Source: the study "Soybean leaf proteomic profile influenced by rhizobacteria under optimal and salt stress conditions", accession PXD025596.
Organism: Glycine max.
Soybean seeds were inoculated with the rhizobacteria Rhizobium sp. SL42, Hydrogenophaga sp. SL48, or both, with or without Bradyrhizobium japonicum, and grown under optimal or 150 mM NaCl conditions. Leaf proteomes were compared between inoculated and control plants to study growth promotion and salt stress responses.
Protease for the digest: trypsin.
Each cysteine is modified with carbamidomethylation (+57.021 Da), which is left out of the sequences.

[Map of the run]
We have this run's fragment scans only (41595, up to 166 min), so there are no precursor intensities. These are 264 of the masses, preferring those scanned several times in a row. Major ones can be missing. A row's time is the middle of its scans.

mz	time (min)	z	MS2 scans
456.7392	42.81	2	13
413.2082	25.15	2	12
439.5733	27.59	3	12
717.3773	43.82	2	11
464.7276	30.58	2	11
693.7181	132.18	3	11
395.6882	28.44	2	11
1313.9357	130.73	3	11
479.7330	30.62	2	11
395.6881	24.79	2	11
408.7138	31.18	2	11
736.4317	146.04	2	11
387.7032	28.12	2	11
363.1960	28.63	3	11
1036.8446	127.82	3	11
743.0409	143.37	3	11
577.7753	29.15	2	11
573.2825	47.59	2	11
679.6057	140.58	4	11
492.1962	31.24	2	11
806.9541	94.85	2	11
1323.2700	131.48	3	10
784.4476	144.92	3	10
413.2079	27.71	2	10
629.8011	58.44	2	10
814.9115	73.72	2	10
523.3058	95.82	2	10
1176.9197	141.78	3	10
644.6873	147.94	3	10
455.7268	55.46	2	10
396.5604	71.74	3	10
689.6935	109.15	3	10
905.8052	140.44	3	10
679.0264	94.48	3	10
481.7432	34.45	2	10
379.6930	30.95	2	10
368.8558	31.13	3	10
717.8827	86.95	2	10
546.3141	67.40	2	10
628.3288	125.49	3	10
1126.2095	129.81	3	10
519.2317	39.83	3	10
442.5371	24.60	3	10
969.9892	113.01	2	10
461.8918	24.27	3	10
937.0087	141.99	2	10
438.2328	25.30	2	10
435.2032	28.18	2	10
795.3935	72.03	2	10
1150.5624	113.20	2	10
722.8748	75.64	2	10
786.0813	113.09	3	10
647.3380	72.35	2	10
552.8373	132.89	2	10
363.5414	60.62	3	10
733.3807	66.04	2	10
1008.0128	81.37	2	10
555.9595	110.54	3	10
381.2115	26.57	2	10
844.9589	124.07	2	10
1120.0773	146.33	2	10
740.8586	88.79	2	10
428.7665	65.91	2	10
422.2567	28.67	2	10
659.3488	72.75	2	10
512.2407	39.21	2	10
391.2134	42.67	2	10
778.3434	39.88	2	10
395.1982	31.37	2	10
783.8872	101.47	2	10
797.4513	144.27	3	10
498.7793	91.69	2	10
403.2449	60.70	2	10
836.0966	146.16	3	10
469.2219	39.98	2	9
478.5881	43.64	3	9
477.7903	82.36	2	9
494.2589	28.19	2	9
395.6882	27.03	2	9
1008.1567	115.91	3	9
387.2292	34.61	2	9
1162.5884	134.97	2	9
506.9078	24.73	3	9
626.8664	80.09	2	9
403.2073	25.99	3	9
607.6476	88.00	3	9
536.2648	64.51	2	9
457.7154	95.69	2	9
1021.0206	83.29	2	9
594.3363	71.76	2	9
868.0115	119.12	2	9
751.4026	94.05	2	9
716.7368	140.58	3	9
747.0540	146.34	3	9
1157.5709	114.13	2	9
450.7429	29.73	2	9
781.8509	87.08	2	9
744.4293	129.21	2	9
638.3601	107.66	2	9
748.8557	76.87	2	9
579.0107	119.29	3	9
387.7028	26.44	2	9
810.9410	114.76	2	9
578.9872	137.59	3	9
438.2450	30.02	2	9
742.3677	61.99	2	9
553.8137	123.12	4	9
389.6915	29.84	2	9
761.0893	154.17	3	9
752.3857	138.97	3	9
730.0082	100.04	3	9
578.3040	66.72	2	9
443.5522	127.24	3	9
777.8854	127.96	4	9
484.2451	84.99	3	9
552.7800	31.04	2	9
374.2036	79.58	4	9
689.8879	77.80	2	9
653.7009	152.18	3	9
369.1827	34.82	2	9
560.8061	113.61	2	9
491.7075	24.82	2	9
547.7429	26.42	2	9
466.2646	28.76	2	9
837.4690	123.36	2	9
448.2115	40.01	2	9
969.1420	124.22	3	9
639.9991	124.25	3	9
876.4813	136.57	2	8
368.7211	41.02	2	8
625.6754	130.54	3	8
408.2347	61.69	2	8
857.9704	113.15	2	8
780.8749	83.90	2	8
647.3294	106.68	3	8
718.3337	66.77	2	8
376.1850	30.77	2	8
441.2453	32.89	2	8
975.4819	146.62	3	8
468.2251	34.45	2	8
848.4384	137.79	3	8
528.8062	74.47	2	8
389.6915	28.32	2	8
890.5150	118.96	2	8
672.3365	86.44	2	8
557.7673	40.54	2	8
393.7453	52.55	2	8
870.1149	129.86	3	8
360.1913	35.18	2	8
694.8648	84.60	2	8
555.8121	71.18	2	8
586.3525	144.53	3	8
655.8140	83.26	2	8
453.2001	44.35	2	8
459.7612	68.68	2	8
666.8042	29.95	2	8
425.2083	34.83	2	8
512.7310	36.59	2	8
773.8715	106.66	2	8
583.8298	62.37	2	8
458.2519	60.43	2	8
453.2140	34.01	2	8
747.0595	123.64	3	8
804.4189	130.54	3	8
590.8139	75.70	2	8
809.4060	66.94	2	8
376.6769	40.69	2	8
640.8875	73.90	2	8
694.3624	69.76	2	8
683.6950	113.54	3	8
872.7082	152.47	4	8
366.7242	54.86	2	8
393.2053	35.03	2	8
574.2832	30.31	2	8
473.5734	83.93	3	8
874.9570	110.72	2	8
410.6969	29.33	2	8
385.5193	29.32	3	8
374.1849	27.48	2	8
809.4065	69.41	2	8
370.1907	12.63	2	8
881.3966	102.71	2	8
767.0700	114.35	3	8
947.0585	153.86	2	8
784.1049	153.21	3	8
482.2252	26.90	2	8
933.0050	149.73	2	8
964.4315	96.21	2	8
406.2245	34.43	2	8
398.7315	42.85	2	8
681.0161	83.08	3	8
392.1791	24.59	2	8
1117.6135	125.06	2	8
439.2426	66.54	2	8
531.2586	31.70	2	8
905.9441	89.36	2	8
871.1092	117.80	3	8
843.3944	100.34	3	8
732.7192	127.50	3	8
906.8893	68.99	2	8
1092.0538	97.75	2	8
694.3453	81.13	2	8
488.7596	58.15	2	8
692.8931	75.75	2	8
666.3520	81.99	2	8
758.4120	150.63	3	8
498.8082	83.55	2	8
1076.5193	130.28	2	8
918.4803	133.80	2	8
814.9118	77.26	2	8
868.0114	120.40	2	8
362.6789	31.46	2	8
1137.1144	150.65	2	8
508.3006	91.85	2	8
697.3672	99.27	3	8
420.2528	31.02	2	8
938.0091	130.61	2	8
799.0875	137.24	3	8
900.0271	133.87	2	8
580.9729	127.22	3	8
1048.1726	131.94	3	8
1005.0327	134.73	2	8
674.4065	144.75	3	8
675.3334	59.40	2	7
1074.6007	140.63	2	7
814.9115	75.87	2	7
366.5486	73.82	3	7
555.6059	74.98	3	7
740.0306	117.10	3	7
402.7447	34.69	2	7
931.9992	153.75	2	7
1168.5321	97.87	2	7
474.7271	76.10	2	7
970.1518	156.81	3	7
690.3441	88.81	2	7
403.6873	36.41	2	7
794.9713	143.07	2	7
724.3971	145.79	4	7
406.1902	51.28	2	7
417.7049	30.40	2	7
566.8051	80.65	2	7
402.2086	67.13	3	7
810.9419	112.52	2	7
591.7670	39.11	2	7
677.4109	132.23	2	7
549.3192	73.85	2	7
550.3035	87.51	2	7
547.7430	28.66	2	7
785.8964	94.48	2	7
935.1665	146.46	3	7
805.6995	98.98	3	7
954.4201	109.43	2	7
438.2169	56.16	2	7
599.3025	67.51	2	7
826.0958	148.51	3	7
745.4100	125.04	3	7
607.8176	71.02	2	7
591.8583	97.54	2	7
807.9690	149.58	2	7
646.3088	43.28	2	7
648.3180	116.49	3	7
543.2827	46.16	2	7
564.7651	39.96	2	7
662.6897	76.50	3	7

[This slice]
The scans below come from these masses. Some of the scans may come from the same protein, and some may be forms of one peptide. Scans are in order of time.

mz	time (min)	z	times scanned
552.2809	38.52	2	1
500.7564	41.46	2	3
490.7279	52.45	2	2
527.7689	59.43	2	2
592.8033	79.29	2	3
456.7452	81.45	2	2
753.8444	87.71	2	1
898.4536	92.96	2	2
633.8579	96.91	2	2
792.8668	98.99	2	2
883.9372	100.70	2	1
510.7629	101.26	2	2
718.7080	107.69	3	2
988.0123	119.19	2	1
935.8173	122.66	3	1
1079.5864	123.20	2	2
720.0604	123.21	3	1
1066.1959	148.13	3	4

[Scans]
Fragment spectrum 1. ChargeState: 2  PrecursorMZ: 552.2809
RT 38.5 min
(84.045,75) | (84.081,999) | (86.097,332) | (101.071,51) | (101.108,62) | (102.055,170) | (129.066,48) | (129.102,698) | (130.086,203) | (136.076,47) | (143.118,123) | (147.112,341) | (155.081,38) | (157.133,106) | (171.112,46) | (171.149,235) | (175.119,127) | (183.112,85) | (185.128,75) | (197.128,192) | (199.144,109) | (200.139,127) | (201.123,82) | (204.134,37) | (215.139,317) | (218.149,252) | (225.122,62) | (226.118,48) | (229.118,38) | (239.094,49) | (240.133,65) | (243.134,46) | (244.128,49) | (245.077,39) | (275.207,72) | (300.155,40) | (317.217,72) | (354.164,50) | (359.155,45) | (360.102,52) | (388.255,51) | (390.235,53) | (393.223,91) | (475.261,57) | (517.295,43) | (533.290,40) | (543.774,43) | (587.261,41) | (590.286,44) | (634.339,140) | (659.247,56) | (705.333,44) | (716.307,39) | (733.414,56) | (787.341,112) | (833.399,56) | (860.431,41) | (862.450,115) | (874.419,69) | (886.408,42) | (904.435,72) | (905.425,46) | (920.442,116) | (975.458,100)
Ion assignments: 147.11: y1 +K; 218.15: y2 +A; 317.22: y3 +V; 388.26: y4 +A; 517.30: y5 +E; 860.43: y8 +DEV; 975.46: y9 +D; 244.13: b2 +KD; 359.16: b3 +D; 587.26: b5 +EV; 716.31: b6 +E; 787.34: b7 +A; 886.41: b8 +V; 129.10: y1-H2O; 130.09: y1-NH3; 200.14: y2-H2O; 201.12: y2-NH3; 226.12: b2-H2O; 101.11: a1; 300.16: internal VEA; 360.10: internal DDE; 84.05: immonium E-H2O; 84.08: immonium K-NH3; 102.06: immonium E
Assignment: KDDEVEAVAK
Estimated confidence: high, 99%
From: a variant or close relative of Alpha-1,4 glucan phosphorylase (LOC100806646, I1N6A5)
Probably co-isolated: VTAQEADGSVK, charge 2, m/z 552.78; its peaks: 390.24: y4; 705.33: y7; 833.40: y8; 904.44: y9

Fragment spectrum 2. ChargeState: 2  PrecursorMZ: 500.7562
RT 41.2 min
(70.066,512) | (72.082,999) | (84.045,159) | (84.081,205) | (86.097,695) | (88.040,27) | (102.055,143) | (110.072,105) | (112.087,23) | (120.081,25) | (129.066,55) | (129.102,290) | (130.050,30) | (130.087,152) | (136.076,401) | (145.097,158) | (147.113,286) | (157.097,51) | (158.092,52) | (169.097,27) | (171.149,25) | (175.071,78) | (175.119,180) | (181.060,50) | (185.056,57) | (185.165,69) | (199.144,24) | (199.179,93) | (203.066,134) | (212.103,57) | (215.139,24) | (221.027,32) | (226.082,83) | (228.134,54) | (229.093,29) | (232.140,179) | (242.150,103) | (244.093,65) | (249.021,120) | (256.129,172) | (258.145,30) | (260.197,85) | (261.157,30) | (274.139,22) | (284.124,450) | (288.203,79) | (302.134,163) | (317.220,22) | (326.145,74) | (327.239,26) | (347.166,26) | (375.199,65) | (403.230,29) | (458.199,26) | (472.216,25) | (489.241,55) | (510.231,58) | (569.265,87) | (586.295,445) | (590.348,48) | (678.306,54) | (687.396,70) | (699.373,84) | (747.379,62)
Ion assignments: 147.11: y1 +K; 261.16: y2 +N; 375.20: y3 +N; 489.24: y4 +N; 586.30: y5 +P; 699.37: y6 +I; 203.07: b2 +DS; 302.13: b3 +V; 129.10: y1-H2O; 130.09: y1-NH3; 472.22: y4-NH3; 569.27: y5-NH3; 185.06: b2-H2O; 284.12: b3-H2O; 88.04: a1; 175.07: a2; 274.14: a3; 212.10: internal PN; 229.09: internal NN; 326.15: internal PNN; 70.07: immonium P; 72.08: immonium V; 84.08: immonium K-NH3; 86.10: immonium L/I
Assignment: DSVIPNNNK
Estimated confidence: high, 99%
From: glycerophosphodiester phosphodiesterase (LOC100792750, I1M6K6)

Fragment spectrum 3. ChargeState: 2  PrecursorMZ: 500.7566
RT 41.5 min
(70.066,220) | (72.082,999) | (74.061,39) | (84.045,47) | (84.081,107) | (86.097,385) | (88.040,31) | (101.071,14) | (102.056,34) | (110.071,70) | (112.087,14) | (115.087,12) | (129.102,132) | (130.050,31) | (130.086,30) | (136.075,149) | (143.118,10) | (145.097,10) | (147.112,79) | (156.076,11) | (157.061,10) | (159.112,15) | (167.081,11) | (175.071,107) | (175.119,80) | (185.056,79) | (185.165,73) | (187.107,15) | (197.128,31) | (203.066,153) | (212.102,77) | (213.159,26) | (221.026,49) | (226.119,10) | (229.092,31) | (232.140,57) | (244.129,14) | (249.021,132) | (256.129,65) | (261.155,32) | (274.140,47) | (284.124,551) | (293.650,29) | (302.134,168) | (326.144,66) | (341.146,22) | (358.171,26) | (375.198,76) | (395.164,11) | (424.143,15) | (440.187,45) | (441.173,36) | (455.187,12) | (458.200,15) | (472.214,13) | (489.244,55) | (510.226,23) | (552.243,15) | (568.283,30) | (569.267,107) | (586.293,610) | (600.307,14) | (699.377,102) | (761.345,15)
Same precursor as scan 2 and at about the same time. The peaks in common include scan 2's b2, b3, y1, y2, y3, y4, y5 and y6.
Ion assignments: 147.11: y1 +K; 261.16: y2 +N; 375.20: y3 +N; 489.24: y4 +N; 586.29: y5 +P; 293.65: y5^2; 699.38: y6 +I; 203.07: b2 +DS; 302.13: b3 +V; 129.10: y1-H2O; 130.09: y1-NH3; 244.13: y2-NH3; 358.17: y3-NH3; 472.21: y4-NH3; 569.27: y5-NH3; 185.06: b2-H2O; 284.12: b3-H2O; 88.04: a1; 175.07: a2; 274.14: a3; 159.11: internal SV-CO; 185.17: internal VI-CO; 187.11: internal SV; 212.10: internal PN; 213.16: internal VI; 229.09: internal NN; 326.14: internal PNN; 440.19: internal PNNN; 70.07: immonium P; 72.08: immonium V; 84.08: immonium K-NH3; 86.10: immonium L/I
Assignment: DSVIPNNNK
Estimated confidence: high, 99%
From: glycerophosphodiester phosphodiesterase (LOC100792750, I1M6K6)

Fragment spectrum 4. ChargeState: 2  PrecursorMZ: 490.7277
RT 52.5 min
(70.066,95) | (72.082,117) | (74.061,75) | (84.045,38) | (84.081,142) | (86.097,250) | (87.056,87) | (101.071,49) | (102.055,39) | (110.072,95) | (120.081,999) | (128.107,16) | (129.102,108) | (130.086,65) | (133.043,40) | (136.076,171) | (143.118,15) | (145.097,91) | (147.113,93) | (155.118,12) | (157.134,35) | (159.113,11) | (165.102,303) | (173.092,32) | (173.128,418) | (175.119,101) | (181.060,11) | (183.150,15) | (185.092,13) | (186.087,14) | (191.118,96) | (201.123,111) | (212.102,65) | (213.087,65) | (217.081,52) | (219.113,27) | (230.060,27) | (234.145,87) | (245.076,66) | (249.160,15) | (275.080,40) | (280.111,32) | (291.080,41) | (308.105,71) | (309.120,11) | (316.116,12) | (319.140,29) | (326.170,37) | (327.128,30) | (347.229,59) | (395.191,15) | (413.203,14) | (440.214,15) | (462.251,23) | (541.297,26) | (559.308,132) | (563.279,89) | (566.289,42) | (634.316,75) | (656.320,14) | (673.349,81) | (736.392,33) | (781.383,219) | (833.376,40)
Ion assignments: 147.11: y1 +K; 234.15: y2 +S; 347.23: y3 +L; 462.25: y4 +D; 559.31: y5 +P; 673.35: y6 +N; 833.38: y7 +C; 308.11: b2 +FC; 129.10: y1-H2O; 130.09: y1-NH3; 541.30: y5-H2O; 656.32: y6-NH3; 280.11: a2; 326.17: internal PDL; 327.13: internal NPD; 413.20: internal PDLS; 440.21: internal NPDL; 70.07: immonium P; 84.08: immonium K-NH3; 86.10: immonium L/I; 87.06: immonium N; 120.08: immonium F; 133.04: immonium C(cam)
Assignment: FCNPDLSK
Estimated confidence: high, 99%
From: Alpha-1,4 glucan phosphorylase (LOC100806646, I1N6A5)

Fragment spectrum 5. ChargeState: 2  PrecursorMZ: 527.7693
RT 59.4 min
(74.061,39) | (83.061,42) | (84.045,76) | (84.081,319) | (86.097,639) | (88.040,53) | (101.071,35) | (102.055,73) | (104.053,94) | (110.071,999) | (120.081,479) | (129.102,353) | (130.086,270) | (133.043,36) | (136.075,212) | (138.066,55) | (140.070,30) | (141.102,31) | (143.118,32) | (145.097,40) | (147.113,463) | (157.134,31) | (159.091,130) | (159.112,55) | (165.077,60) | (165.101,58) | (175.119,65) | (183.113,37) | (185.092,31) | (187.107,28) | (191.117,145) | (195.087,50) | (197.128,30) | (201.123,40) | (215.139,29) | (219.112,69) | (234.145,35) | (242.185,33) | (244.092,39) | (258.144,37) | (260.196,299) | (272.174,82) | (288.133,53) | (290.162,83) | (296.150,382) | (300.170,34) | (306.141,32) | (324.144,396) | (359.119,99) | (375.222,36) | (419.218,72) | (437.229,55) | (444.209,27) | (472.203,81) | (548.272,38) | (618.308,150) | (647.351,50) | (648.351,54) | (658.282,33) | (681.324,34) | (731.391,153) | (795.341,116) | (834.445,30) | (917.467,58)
Ion assignments: 147.11: y1 +K; 260.20: y2 +I; 375.22: y3 +D; 618.31: y6 +GGE; 731.39: y7 +I; 917.47: y8 +W; 324.14: b2 +HW; 437.23: b3 +I; 795.34: b7; 129.10: y1-H2O; 130.09: y1-NH3; 242.19: y2-H2O; 419.22: b3-H2O; 296.15: a2; 244.09: internal GGE; 272.17: internal WI-CO; 300.17: internal WI; 359.12: internal GGED; 84.05: immonium E-H2O; 84.08: immonium K-NH3; 86.10: immonium L/I; 88.04: immonium D; 102.06: immonium E; 110.07: immonium H; 159.09: immonium W
Assignment: HWIGGEDIK
Estimated confidence: high, 99%
From: Alpha-1,4 glucan phosphorylase (LOC100806646, I1N6A5)

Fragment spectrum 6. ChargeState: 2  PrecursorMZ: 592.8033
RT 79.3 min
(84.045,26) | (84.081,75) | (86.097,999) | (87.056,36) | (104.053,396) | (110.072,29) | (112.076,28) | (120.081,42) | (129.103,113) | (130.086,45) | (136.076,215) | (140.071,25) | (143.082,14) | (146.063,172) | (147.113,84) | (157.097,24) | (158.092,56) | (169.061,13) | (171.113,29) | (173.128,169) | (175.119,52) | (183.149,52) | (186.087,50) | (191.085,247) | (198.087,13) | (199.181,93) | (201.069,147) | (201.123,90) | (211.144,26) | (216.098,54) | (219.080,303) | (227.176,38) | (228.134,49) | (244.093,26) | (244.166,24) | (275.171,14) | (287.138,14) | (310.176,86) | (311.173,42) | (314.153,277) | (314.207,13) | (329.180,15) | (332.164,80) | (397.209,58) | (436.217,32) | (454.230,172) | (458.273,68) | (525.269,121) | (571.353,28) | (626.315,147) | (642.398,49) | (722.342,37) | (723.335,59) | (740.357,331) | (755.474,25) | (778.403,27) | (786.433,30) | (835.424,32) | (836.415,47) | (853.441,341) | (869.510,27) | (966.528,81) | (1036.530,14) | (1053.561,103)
Ion assignments: 147.11: y1 +K; 310.18: y2 +Y; 397.21: y3 +S; 454.23: y4 +G; 525.27: y5 +A; 626.32: y6 +T; 740.36: y7 +N; 853.44: y8 +L; 966.53: y9 +I; 1053.56: y10 +S; 219.08: b2 +MS; 332.16: b3 +I; 129.10: y1-H2O; 130.09: y1-NH3; 436.22: y4-H2O; 722.34: y7-H2O; 723.34: y7-NH3; 835.42: y8-H2O; 836.42: y8-NH3; 1036.53: y10-NH3; 201.07: b2-H2O; 314.15: b3-H2O; 191.09: a2; 173.13: internal SI-CO; 198.09: internal NT-H2O; 199.18: internal IL-CO; 201.12: internal SI; 216.10: internal NT; 227.18: internal IL; 228.13: internal LN; 311.17: internal LNT-H2O; 314.21: internal SIL; 329.18: internal LNT; 84.08: immonium K-NH3; 86.10: immonium L/I; 87.06: immonium N; 104.05: immonium M; 136.08: immonium Y
Assignment: MSILNTAGSYK
Estimated confidence: high, 99%
From: Alpha-1,4 glucan phosphorylase (LOC100806646, I1N6A5)

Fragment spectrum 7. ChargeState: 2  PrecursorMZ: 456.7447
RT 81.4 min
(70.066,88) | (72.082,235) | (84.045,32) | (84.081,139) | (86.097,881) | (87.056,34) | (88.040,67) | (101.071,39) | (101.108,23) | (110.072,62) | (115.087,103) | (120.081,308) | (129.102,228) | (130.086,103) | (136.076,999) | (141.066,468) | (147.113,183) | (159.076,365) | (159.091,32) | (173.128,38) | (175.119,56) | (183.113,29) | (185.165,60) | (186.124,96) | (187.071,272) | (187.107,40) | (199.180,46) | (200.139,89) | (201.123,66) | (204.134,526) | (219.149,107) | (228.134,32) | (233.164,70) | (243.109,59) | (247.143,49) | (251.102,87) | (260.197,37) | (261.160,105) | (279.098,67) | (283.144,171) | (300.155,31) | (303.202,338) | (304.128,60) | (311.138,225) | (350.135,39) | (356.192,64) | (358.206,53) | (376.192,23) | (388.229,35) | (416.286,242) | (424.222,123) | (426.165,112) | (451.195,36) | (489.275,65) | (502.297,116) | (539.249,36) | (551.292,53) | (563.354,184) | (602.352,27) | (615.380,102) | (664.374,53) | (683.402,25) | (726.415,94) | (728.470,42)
Ion assignments: 147.11: y1 +K; 204.13: y2 +G; 303.20: y3 +V; 416.29: y4 +L; 563.35: y5 +F; 726.42: y6 +Y; 187.07: b2 +AD; 350.14: b3 +Y; 129.10: y1-H2O; 130.09: y1-NH3; 186.12: y2-H2O; 187.11: y2-NH3; 159.08: a2; 233.16: internal FL-CO; 251.10: internal DY-CO; 261.16: internal FL; 279.10: internal DY; 283.14: internal YF-CO; 311.14: internal YF; 424.22: internal YFL; 426.17: internal DYF; 539.25: internal DYFL; 72.08: immonium V; 84.08: immonium K-NH3; 86.10: immonium L/I; 88.04: immonium D; 101.11: immonium K; 120.08: immonium F; 136.08: immonium Y
Assignment: ADYFLVGK
Estimated confidence: high, 99%
From: Alpha-1,4 glucan phosphorylase (LOC100806646, I1N6A5)

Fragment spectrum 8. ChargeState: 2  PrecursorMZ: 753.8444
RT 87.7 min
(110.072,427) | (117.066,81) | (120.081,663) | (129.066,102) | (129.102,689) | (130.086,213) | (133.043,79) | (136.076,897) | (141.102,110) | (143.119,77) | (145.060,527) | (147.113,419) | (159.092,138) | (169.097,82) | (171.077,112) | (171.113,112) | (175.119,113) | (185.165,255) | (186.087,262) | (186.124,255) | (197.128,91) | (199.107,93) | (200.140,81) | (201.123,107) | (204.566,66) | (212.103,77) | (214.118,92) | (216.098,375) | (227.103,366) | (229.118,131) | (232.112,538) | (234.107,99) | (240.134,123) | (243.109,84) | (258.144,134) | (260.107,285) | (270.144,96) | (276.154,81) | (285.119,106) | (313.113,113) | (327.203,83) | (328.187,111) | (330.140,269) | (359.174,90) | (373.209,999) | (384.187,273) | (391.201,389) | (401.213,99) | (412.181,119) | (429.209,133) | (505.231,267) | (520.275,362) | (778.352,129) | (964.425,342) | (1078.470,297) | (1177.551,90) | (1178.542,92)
Ion assignments: 147.11: y1 +K; 276.15: y2 +E; 373.21: y3 +P; 520.28: y4 +F; 778.35: y6 +EE; 1177.55: y9 +VNW; 145.06: b2 +SG; 216.10: b3 +A; 330.14: b4 +N; 429.21: b5 +V; 129.10: y1-H2O; 130.09: y1-NH3; 258.14: y2-H2O; 313.11: b4-NH3; 412.18: b5-NH3; 117.07: a2; 401.21: a5; 129.07: internal GA; 186.09: internal AN; 186.12: internal NV-CO; 199.11: internal PE-CO; 214.12: internal NV; 227.10: internal PE; 243.11: internal GAN; 120.08: immonium F; 159.09: immonium W
Assignment: SGANVNWEEFPEK
Estimated confidence: high, 99%
From: Alpha-1,4 glucan phosphorylase (LOC100806646, I1N6A5)

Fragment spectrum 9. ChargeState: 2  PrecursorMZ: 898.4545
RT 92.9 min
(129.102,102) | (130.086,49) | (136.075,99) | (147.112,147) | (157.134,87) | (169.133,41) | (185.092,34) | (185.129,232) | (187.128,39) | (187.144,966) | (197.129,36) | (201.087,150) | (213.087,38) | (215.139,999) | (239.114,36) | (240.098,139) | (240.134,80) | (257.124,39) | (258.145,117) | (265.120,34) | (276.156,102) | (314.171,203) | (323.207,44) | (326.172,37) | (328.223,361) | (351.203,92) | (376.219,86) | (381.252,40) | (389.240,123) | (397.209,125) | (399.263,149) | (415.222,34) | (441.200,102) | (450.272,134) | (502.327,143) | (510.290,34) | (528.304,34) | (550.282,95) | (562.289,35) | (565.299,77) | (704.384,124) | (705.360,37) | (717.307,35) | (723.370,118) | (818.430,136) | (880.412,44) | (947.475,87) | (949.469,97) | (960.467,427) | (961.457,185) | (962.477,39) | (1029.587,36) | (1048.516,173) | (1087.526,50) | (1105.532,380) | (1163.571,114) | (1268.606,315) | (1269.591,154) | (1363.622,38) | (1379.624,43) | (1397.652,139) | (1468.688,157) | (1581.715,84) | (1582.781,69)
Ion assignments: 147.11: y1 +K; 276.16: y2 +E; 389.24: y3 +L; 502.33: y4 +L; 704.38: y6 +SD; 818.43: y7 +N; 947.48: y8 +E; 1048.52: y9 +T; 1105.53: y10 +G; 1268.61: y11 +Y; 1397.65: y12 +E; 1468.69: y13 +A; 215.14: b2 +TI; 328.22: b3 +I; 399.26: b4 +A; 528.30: b5 +E; 129.10: y1-H2O; 130.09: y1-NH3; 258.15: y2-H2O; 1087.53: y10-H2O; 1379.62: y12-H2O; 197.13: b2-H2O; 381.25: b4-H2O; 510.29: b5-H2O; 960.47: b9-H2O; 187.14: a2; 157.13: internal IA-CO; 185.13: internal IA; 201.09: internal AE; 314.17: internal IAE; 136.08: immonium Y
Assignment: TIIAEYGTENSDLLEK
Estimated confidence: high, 99%
From: Alpha-1,4 glucan phosphorylase (LOC100806646, I1N6A5)

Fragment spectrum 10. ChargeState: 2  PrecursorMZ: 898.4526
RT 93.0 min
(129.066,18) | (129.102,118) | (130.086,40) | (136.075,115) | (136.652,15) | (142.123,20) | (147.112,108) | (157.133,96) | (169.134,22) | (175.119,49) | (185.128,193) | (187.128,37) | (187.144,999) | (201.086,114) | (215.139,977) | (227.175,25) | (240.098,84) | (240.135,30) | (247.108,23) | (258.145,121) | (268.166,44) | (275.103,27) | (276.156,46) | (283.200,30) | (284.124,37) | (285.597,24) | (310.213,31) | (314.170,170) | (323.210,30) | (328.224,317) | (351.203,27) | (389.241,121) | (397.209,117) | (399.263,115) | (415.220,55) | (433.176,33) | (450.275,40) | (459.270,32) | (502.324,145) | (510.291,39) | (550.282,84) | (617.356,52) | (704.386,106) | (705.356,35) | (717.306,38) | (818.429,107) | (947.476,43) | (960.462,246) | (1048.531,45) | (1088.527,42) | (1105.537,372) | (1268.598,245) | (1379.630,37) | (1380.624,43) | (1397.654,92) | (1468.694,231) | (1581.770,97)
Same precursor as scan 9 and at about the same time. Recurring here: that scan's y6, y7, y8, y9, y10, y11, y12 and y13.
Ion assignments: 147.11: y1 +K; 276.16: y2 +E; 389.24: y3 +L; 502.32: y4 +L; 617.36: y5 +D; 704.39: y6 +S; 818.43: y7 +N; 947.48: y8 +E; 1048.53: y9 +T; 1105.54: y10 +G; 1268.60: y11 +Y; 1397.65: y12 +E; 1468.69: y13 +A; 1581.77: y14 +I; 215.14: b2 +TI; 328.22: b3 +I; 399.26: b4 +A; 129.10: y1-H2O; 130.09: y1-NH3; 258.15: y2-H2O; 1088.53: y10-NH3; 1379.63: y12-H2O; 1380.62: y12-NH3; 310.21: b3-H2O; 510.29: b5-H2O; 960.46: b9-H2O; 187.14: a2; 157.13: internal IA-CO; 185.13: internal IA; 201.09: internal AE; 227.18: internal II; 314.17: internal IAE; 136.08: immonium Y
Assignment: TIIAEYGTENSDLLEK
Estimated confidence: high, 99%
From: Alpha-1,4 glucan phosphorylase (LOC100806646, I1N6A5)

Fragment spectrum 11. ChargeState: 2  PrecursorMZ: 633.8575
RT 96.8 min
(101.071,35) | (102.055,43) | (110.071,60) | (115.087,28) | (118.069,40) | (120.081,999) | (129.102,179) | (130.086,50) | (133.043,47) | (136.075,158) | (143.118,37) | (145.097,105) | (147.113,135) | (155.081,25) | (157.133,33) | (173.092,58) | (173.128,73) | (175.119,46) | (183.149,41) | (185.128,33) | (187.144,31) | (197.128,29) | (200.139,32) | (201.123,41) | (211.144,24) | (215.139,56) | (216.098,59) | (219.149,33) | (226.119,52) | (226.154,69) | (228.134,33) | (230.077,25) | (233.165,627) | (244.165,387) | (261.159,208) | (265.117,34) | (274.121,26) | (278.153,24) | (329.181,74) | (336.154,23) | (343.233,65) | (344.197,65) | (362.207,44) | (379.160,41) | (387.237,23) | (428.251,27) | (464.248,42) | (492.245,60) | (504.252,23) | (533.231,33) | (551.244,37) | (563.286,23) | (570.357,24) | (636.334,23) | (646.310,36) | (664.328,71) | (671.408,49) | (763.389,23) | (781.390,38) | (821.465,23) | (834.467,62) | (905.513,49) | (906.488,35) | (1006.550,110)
Ion assignments: 147.11: y1 +K; 244.17: y2 +P; 343.23: y3 +V; 570.36: y5 +NI; 671.41: y6 +T; 834.47: y7 +Y; 905.51: y8 +A; 1006.55: y9 +T; 261.16: b2 +FL; 362.21: b3 +T; 129.10: y1-H2O; 130.09: y1-NH3; 226.15: y2-H2O; 344.20: b3-H2O; 233.17: a2; 145.10: internal TA-CO; 155.08: internal TA-H2O; 173.09: internal TA; 187.14: internal LT-CO; 197.13: internal VP; 200.14: internal NI-CO; 215.14: internal LT; 216.10: internal TN; 228.13: internal NI; 265.12: internal YT; 329.18: internal TNI; 336.15: internal TAY; 379.16: internal YTN; 428.25: internal TNIV; 492.25: internal YTNI; 120.08: immonium F; 136.08: immonium Y
Assignment: FLTAYTNIVPK
Estimated confidence: high, 99%
From: glycerophosphodiester phosphodiesterase (LOC100792750, I1M6K6)

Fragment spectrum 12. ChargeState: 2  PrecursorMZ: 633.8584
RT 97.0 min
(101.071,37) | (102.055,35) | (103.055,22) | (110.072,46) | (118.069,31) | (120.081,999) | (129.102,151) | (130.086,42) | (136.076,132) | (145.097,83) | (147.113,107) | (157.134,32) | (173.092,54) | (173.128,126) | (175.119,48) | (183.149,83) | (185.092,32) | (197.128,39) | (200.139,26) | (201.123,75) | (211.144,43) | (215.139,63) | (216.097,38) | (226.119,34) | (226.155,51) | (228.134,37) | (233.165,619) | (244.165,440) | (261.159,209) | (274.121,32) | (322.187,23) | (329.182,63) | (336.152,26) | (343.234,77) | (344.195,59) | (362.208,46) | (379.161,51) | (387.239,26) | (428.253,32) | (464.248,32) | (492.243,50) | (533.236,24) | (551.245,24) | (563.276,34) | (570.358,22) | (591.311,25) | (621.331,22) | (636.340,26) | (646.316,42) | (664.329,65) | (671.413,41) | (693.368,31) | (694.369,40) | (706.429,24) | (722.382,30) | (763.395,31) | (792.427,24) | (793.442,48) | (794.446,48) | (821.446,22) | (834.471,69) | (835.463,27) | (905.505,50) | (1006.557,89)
Same precursor as scan 11 and at about the same time. The peaks in common include that scan's y1, y2, y3, y5, y6, y7, y8 and y9.
Ion assignments: 147.11: y1 +K; 244.17: y2 +P; 343.23: y3 +V; 570.36: y5 +NI; 671.41: y6 +T; 834.47: y7 +Y; 905.51: y8 +A; 1006.56: y9 +T; 261.16: b2 +FL; 362.21: b3 +T; 129.10: y1-H2O; 130.09: y1-NH3; 226.16: y2-H2O; 344.20: b3-H2O; 233.17: a2; 145.10: internal TA-CO; 173.09: internal TA; 197.13: internal VP; 200.14: internal NI-CO; 215.14: internal LT; 216.10: internal TN; 228.13: internal NI; 329.18: internal TNI; 379.16: internal YTN; 428.25: internal TNIV; 492.24: internal YTNI; 120.08: immonium F; 136.08: immonium Y
Assignment: FLTAYTNIVPK
Estimated confidence: high, 99%
From: glycerophosphodiester phosphodiesterase (LOC100792750, I1M6K6)

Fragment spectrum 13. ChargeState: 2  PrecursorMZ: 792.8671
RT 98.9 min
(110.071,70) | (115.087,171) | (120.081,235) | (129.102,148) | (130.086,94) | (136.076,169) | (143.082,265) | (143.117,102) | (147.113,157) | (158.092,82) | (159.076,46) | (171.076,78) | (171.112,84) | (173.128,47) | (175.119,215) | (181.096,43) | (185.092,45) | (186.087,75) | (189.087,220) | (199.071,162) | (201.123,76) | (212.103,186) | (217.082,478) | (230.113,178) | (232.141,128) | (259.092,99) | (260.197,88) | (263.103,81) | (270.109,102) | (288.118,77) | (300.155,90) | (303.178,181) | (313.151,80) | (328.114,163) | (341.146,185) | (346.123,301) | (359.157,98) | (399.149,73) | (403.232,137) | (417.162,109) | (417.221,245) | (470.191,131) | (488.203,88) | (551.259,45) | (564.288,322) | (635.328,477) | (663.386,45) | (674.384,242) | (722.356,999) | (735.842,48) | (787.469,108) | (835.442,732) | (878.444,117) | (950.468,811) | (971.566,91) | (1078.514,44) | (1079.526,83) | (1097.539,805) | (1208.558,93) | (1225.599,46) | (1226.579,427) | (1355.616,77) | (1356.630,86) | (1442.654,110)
Ion assignments: 175.12: y1 +R; 232.14: y2 +G; 303.18: y3 +A; 417.22: y4 +N; 564.29: y5 +F; 635.33: y6 +A; 722.36: y7 +S; 835.44: y8 +L; 950.47: y9 +D; 1097.54: y10 +F; 1226.58: y11 +E; 1355.62: y12 +E; 1442.65: y13 +S; 143.08: b2 +AA; 230.11: b3 +S; 359.16: b4 +E; 488.20: b5 +E; 158.09: y1-NH3; 1079.53: y10-H2O; 1208.56: y11-H2O; 212.10: b3-H2O; 341.15: b4-H2O; 470.19: b5-H2O; 115.09: a2; 159.08: internal AS; 173.13: internal LS-CO; 186.09: internal NA; 189.09: internal SE-CO; 199.07: internal SE-H2O; 201.12: internal LS; 217.08: internal SE; 259.09: internal EE; 263.10: internal FD; 270.11: internal ASE-H2O; 288.12: internal ASE; 328.11: internal SEE-H2O; 346.12: internal SEE; 417.16: internal ASEE; 120.08: immonium F; 1356.63: y12 13C
Assignment: AASEEFDLSAFNAGR
Estimated confidence: high, 99%
From: Alpha-1,4 glucan phosphorylase (LOC100806646, I1N6A5)

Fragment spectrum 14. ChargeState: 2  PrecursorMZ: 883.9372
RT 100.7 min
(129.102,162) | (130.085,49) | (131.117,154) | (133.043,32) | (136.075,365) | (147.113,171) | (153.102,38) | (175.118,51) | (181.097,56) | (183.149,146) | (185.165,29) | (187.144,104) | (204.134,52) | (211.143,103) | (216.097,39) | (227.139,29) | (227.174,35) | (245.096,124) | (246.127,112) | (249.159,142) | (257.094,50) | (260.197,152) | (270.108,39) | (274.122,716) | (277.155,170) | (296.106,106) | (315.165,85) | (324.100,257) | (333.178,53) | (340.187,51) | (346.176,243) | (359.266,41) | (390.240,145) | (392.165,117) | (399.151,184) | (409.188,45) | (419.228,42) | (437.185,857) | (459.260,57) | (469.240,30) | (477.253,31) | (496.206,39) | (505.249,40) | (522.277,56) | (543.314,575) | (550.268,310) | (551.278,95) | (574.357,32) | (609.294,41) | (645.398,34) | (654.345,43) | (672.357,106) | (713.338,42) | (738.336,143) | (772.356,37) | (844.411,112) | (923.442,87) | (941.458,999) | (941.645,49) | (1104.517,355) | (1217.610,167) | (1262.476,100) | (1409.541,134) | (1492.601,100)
Ion assignments: 147.11: y1 +K; 204.13: y2 +G; 333.18: y3 +E; 543.31: y5 +PI; 672.36: y6 +E; 844.41: y8 +GD; 941.46: y9 +P; 1104.52: y10 +Y; 1217.61: y11 +L; 274.12: b2 +IC; 437.19: b3 +Y; 550.27: b4 +I; 129.10: y1-H2O; 130.09: y1-NH3; 315.17: y3-H2O; 654.35: y6-H2O; 923.44: y9-H2O; 246.13: a2; 409.19: a3; 522.28: a4; 183.15: internal PI-CO; 211.14: internal PI; 227.17: internal IL; 249.16: internal YI-CO; 270.11: internal PGD; 277.16: internal YI; 296.11: internal CY-CO; 324.10: internal CY; 340.19: internal EPI; 390.24: internal YIL; 399.15: internal PGDE; 496.21: internal PGDEP; 133.04: immonium C(cam); 136.08: immonium Y
Assignment: ICYILYPGDEPIEGK
Estimated confidence: high, 99%
From: Alpha-1,4 glucan phosphorylase (LOC100806646, I1N6A5)

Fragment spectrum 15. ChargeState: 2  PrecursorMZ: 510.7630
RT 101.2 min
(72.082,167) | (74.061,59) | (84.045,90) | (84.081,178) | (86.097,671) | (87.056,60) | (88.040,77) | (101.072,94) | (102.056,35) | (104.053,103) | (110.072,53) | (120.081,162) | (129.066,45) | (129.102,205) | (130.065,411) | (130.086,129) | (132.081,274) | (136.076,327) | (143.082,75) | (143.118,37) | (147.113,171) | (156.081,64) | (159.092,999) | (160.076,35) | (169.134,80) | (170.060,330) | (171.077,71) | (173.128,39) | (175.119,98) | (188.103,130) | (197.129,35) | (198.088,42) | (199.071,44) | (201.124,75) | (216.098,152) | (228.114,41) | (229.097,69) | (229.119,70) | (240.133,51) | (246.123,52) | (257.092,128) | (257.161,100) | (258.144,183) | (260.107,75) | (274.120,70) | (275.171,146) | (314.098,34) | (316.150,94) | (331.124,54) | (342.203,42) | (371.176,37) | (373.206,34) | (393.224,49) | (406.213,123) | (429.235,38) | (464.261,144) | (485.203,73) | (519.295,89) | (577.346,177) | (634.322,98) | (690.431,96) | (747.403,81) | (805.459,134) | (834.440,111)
Ion assignments: 147.11: y1 +K; 275.17: y2 +Q; 406.21: y3 +M; 519.30: y4 +L; 634.32: y5 +D; 747.40: y6 +L; 834.44: y7 +S; 274.12: b2 +WS; 129.10: y1-H2O; 130.09: y1-NH3; 257.16: y2-H2O; 258.14: y2-NH3; 246.12: a2; 316.15: internal SLD; 342.20: internal LDL; 429.24: internal SLDL; 84.05: immonium Q-NH3; 84.08: immonium K-NH3; 86.10: immonium L/I; 88.04: immonium D; 101.07: immonium Q; 104.05: immonium M; 159.09: immonium W
Assignment: WSLDLMQK
Estimated confidence: high, 99%
From: Alpha-1,4 glucan phosphorylase (LOC100806646, I1N6A5)

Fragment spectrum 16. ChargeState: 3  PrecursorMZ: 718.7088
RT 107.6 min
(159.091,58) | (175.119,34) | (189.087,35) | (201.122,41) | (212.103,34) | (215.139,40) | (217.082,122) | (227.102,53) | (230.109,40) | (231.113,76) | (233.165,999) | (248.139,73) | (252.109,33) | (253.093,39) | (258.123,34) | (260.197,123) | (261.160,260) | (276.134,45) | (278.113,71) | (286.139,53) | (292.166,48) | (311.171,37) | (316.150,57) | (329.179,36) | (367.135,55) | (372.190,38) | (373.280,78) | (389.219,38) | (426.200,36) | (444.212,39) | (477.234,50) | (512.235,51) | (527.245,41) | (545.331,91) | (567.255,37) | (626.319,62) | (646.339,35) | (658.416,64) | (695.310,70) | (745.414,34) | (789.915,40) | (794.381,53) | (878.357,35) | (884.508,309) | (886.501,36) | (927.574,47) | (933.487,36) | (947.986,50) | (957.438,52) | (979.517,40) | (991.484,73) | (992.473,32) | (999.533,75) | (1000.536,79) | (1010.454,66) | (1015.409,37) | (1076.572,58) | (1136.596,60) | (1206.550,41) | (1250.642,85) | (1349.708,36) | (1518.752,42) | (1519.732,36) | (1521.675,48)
Ion assignments: 260.20: y2 +LK; 373.28: y3 +L; 545.33: y5 +GD; 658.42: y6 +I; 884.51: y8 +PE; 999.53: y9 +D; 1136.60: y10 +H; 1250.64: y11 +N; 1349.71: y12 +V; 789.92: y15^2 +GAT; 261.16: b2 +FI; 477.23: b4 +TD; 233.17: a2; 189.09: internal TD-CO; 201.12: internal TV; 215.14: internal IT; 217.08: internal TD; 227.10: internal PE; 252.11: internal NH; 253.09: internal HD; 286.14: internal IGD; 316.15: internal TDV; 367.14: internal NHD; 512.24: internal PEIGD; 1000.54: y9 13C
Assignment: FITDVGATVNHDPEIGDLLK
Estimated confidence: high, 99%
From: Alpha-1,4 glucan phosphorylase (LOC100806646, I1N6A5)
Probably co-isolated: QFLFISSAGIYKPTDEPPHVEGDVVK, charge 4, m/z 719.12; its peaks: 276.13: b2; 389.22: b3; 646.34: y6; 745.41: y7; 979.52: y9; 1076.57: y10; 1518.75: y14

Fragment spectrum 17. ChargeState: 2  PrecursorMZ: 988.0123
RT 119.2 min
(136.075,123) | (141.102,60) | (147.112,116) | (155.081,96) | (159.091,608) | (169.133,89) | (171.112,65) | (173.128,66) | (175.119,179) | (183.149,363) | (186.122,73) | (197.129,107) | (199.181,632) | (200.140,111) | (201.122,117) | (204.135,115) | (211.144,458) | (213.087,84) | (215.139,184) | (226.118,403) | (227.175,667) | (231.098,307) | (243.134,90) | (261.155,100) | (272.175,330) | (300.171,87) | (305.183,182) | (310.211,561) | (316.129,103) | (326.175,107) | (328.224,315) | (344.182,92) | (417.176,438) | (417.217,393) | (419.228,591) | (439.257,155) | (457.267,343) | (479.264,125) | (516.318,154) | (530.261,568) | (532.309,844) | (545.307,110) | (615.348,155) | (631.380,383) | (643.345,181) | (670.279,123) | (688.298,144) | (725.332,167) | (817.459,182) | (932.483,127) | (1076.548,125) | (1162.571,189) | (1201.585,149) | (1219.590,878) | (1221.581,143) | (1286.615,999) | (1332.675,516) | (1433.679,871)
Ion assignments: 147.11: y1 +K; 204.14: y2 +G; 305.18: y3 +T; 419.23: y4 +N; 532.31: y5 +L; 631.38: y6 +V; 817.46: y7 +W; 932.48: y8 +D; 1162.57: y10 +TE; 1219.59: y11 +G; 1332.68: y12 +I; 227.18: b2 +II; 328.22: b3 +T; 457.27: b4 +E; 643.35: b5 +W; 186.12: y2-H2O; 1201.59: y11-H2O; 310.21: b3-H2O; 439.26: b4-H2O; 199.18: a2; 615.35: a5; 171.11: internal IG; 197.13: internal IT-H2O; 213.09: internal TE-H2O; 215.14: internal IT; 231.10: internal TE; 272.18: internal WI-CO; 300.17: internal WI; 316.13: internal EW; 344.18: internal ITE; 417.18: internal TEW; 530.26: internal ITEW; 159.09: immonium W
Assignment: IITEWIGTEDWVLNTGK
Estimated confidence: high, 99%
From: Alpha-1,4 glucan phosphorylase (LOC100806646, I1N6A5)

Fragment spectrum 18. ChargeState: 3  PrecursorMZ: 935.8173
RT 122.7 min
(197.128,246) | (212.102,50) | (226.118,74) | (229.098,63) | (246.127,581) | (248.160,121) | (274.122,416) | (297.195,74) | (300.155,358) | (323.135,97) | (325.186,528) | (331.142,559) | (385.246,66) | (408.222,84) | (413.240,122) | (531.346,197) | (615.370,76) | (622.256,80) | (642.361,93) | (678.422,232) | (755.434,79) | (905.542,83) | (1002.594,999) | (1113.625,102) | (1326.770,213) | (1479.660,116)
Ion assignments: 248.16: y2 +TK; 531.35: y5 +GLI; 678.42: y6 +F; 905.54: y9 +GGL; 1002.59: y10 +P; 615.37: y12^2 +VQ; 1326.77: y13 +P; 274.12: b2 +CL; 331.14: b3 +G; 1479.66: b13; 1113.63: y11-NH3; 246.13: a2; 197.13: internal PV; 212.10: internal PGG; 226.12: internal QP; 325.19: internal PVQ; 385.25: internal GLIT; 622.26: internal PTYME
Assignment: CLGLGDNKPTYMEPVQPGGLFGLITK
Estimated confidence: fairly high, 90%
From: glycerophosphodiester phosphodiesterase (LOC100792750, I1M6K6)

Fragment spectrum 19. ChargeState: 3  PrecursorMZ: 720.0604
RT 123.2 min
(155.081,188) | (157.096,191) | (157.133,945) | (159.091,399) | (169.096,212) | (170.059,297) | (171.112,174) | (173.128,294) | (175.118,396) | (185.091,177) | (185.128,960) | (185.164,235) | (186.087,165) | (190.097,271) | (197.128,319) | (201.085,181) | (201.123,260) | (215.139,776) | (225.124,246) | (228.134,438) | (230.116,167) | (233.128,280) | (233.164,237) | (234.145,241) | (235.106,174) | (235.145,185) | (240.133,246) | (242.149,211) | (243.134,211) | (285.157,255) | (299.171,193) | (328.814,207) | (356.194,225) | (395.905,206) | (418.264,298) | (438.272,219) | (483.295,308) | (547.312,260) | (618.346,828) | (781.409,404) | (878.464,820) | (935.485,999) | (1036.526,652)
Ion assignments: 234.15: y2 +SK; 418.26: y4 +AL; 547.31: y5 +E; 618.35: y6 +A; 781.41: y7 +Y; 878.46: y8 +P; 935.49: y9 +G; 1036.53: y10 +T; 185.13: b2 +AL; 483.30: b5 +LNA; 201.12: y4-NH3^2; 157.13: a2; 155.08: internal GP; 171.11: internal IG; 186.09: internal NA; 197.13: internal LT-H2O; 201.09: internal AE; 215.14: internal LT; 225.12: internal LE-H2O; 228.13: internal LN; 235.11: internal YA; 242.15: internal AIG; 243.13: internal LE; 285.16: internal IGN; 299.17: internal LNA; 356.19: internal NAIG
Assignment: ALLNAIGNLELTGPYAEALSK
Estimated confidence: high, 99%
From: Alpha-1,4 glucan phosphorylase (LOC100806646, I1N6A5)

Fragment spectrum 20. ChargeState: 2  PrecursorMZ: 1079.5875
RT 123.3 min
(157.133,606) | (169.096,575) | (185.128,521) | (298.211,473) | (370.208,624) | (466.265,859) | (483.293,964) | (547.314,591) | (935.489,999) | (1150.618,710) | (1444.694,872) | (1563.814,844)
Same neutral mass as scan 19, at another charge and at about the same time. Recurring here: that scan's b2, b5, y5 and y9.
Ion assignments: 547.31: y5; 935.49: y9; 185.13: b2 +AL; 298.21: b3 +L; 483.29: b5 +NA; 466.27: b5-NH3; 157.13: a2
Assignment: ALLNAIGNLELTGPYAEALSK
Estimated confidence: fairly high, 90%
From: Alpha-1,4 glucan phosphorylase (LOC100806646, I1N6A5)

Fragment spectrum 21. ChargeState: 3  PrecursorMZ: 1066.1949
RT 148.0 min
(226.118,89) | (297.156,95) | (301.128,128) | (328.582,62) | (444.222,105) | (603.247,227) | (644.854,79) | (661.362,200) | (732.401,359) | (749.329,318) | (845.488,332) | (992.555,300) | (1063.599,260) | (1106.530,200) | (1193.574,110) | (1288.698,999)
Ion assignments: 661.36: y6; 732.40: y7 +A; 845.49: y8 +L; 992.56: y9 +F; 1063.60: y10 +A; 1288.70: y12 +PQ; 644.85: y12^2; 301.13: b2 +YH; 749.33: b6; 1106.53: b9 +PLF; 1193.57: b10 +S; 226.12: internal PQ; 297.16: internal PQA; 444.22: internal PQAF
Assignment: YHAEFTPLFSPENFDLPQAFLATAQSVR
Estimated confidence: fairly high, 90%
From: Alpha-1,4 glucan phosphorylase (LOC100806646, I1N6A5)

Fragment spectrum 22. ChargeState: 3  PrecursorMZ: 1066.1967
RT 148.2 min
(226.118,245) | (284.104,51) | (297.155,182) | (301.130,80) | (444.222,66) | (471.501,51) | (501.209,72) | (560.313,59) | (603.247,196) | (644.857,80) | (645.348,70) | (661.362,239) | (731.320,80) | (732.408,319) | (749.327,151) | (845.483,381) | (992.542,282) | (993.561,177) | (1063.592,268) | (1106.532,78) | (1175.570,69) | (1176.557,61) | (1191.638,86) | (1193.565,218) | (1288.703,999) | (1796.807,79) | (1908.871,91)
Same precursor as scan 21 and at about the same time. Recurring here: that scan's b10, y6, y7, y8, y9, y10, y12 and y12^2.
Ion assignments: 560.31: y5; 661.36: y6 +T; 732.41: y7 +A; 845.48: y8 +L; 992.54: y9 +F; 1063.59: y10 +A; 1191.64: y11 +Q; 1288.70: y12 +P; 644.86: y12^2; 301.13: b2 +YH; 501.21: b4 +AE; 749.33: b6 +FT; 1106.53: b9 +PLF; 1193.57: b10 +S; 1908.87: b16; 1176.56: b20^2; 731.32: b6-H2O; 1175.57: b10-H2O; 226.12: internal PQ; 297.16: internal PQA; 444.22: internal PQAF
Assignment: YHAEFTPLFSPENFDLPQAFLATAQSVR
Estimated confidence: fairly high, 90%
From: Alpha-1,4 glucan phosphorylase (LOC100806646, I1N6A5)

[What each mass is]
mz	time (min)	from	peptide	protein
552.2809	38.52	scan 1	KDDEVEAVAK	a variant or close relative of Alpha-1,4 glucan phosphorylase (I1N6A5)
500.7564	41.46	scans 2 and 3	DSVIPNNNK	glycerophosphodiester phosphodiesterase (I1M6K6)
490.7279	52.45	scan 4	FCNPDLSK	Alpha-1,4 glucan phosphorylase (I1N6A5)
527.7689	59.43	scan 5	HWIGGEDIK	Alpha-1,4 glucan phosphorylase (I1N6A5)
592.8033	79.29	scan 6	MSILNTAGSYK	Alpha-1,4 glucan phosphorylase (I1N6A5)
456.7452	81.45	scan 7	ADYFLVGK	Alpha-1,4 glucan phosphorylase (I1N6A5)
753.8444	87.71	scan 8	SGANVNWEEFPEK	Alpha-1,4 glucan phosphorylase (I1N6A5)
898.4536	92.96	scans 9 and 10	TIIAEYGTENSDLLEK	Alpha-1,4 glucan phosphorylase (I1N6A5)
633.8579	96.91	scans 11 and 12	FLTAYTNIVPK	glycerophosphodiester phosphodiesterase (I1M6K6)
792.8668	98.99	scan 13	AASEEFDLSAFNAGR	Alpha-1,4 glucan phosphorylase (I1N6A5)
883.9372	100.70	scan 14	ICYILYPGDEPIEGK	Alpha-1,4 glucan phosphorylase (I1N6A5)
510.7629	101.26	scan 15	WSLDLMQK	Alpha-1,4 glucan phosphorylase (I1N6A5)
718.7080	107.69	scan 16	FITDVGATVNHDPEIGDLLK	Alpha-1,4 glucan phosphorylase (I1N6A5)
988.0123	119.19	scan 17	IITEWIGTEDWVLNTGK	Alpha-1,4 glucan phosphorylase (I1N6A5)
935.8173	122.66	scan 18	CLGLGDNKPTYMEPVQPGGLFGLITK	glycerophosphodiester phosphodiesterase (I1M6K6)
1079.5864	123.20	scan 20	ALLNAIGNLELTGPYAEALSK	Alpha-1,4 glucan phosphorylase (I1N6A5)
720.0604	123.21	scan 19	ALLNAIGNLELTGPYAEALSK	Alpha-1,4 glucan phosphorylase (I1N6A5)
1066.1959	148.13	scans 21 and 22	YHAEFTPLFSPENFDLPQAFLATAQSVR	Alpha-1,4 glucan phosphorylase (I1N6A5)

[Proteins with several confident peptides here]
- Scans 1, 4, 5, 6, 7, 8, 9, 10, 13, 14, 15, 16, 17, 19, 20, 21 and 22: 14 peptides of Alpha-1,4 glucan phosphorylase (LOC100806646, I1N6A5) or of its close relatives.
- Scans 2, 3, 11, 12 and 18: 3 peptides of glycerophosphodiester phosphodiesterase (LOC100792750, I1M6K6). These scans cover residues 581-600 and 660-685 of its 754 residues.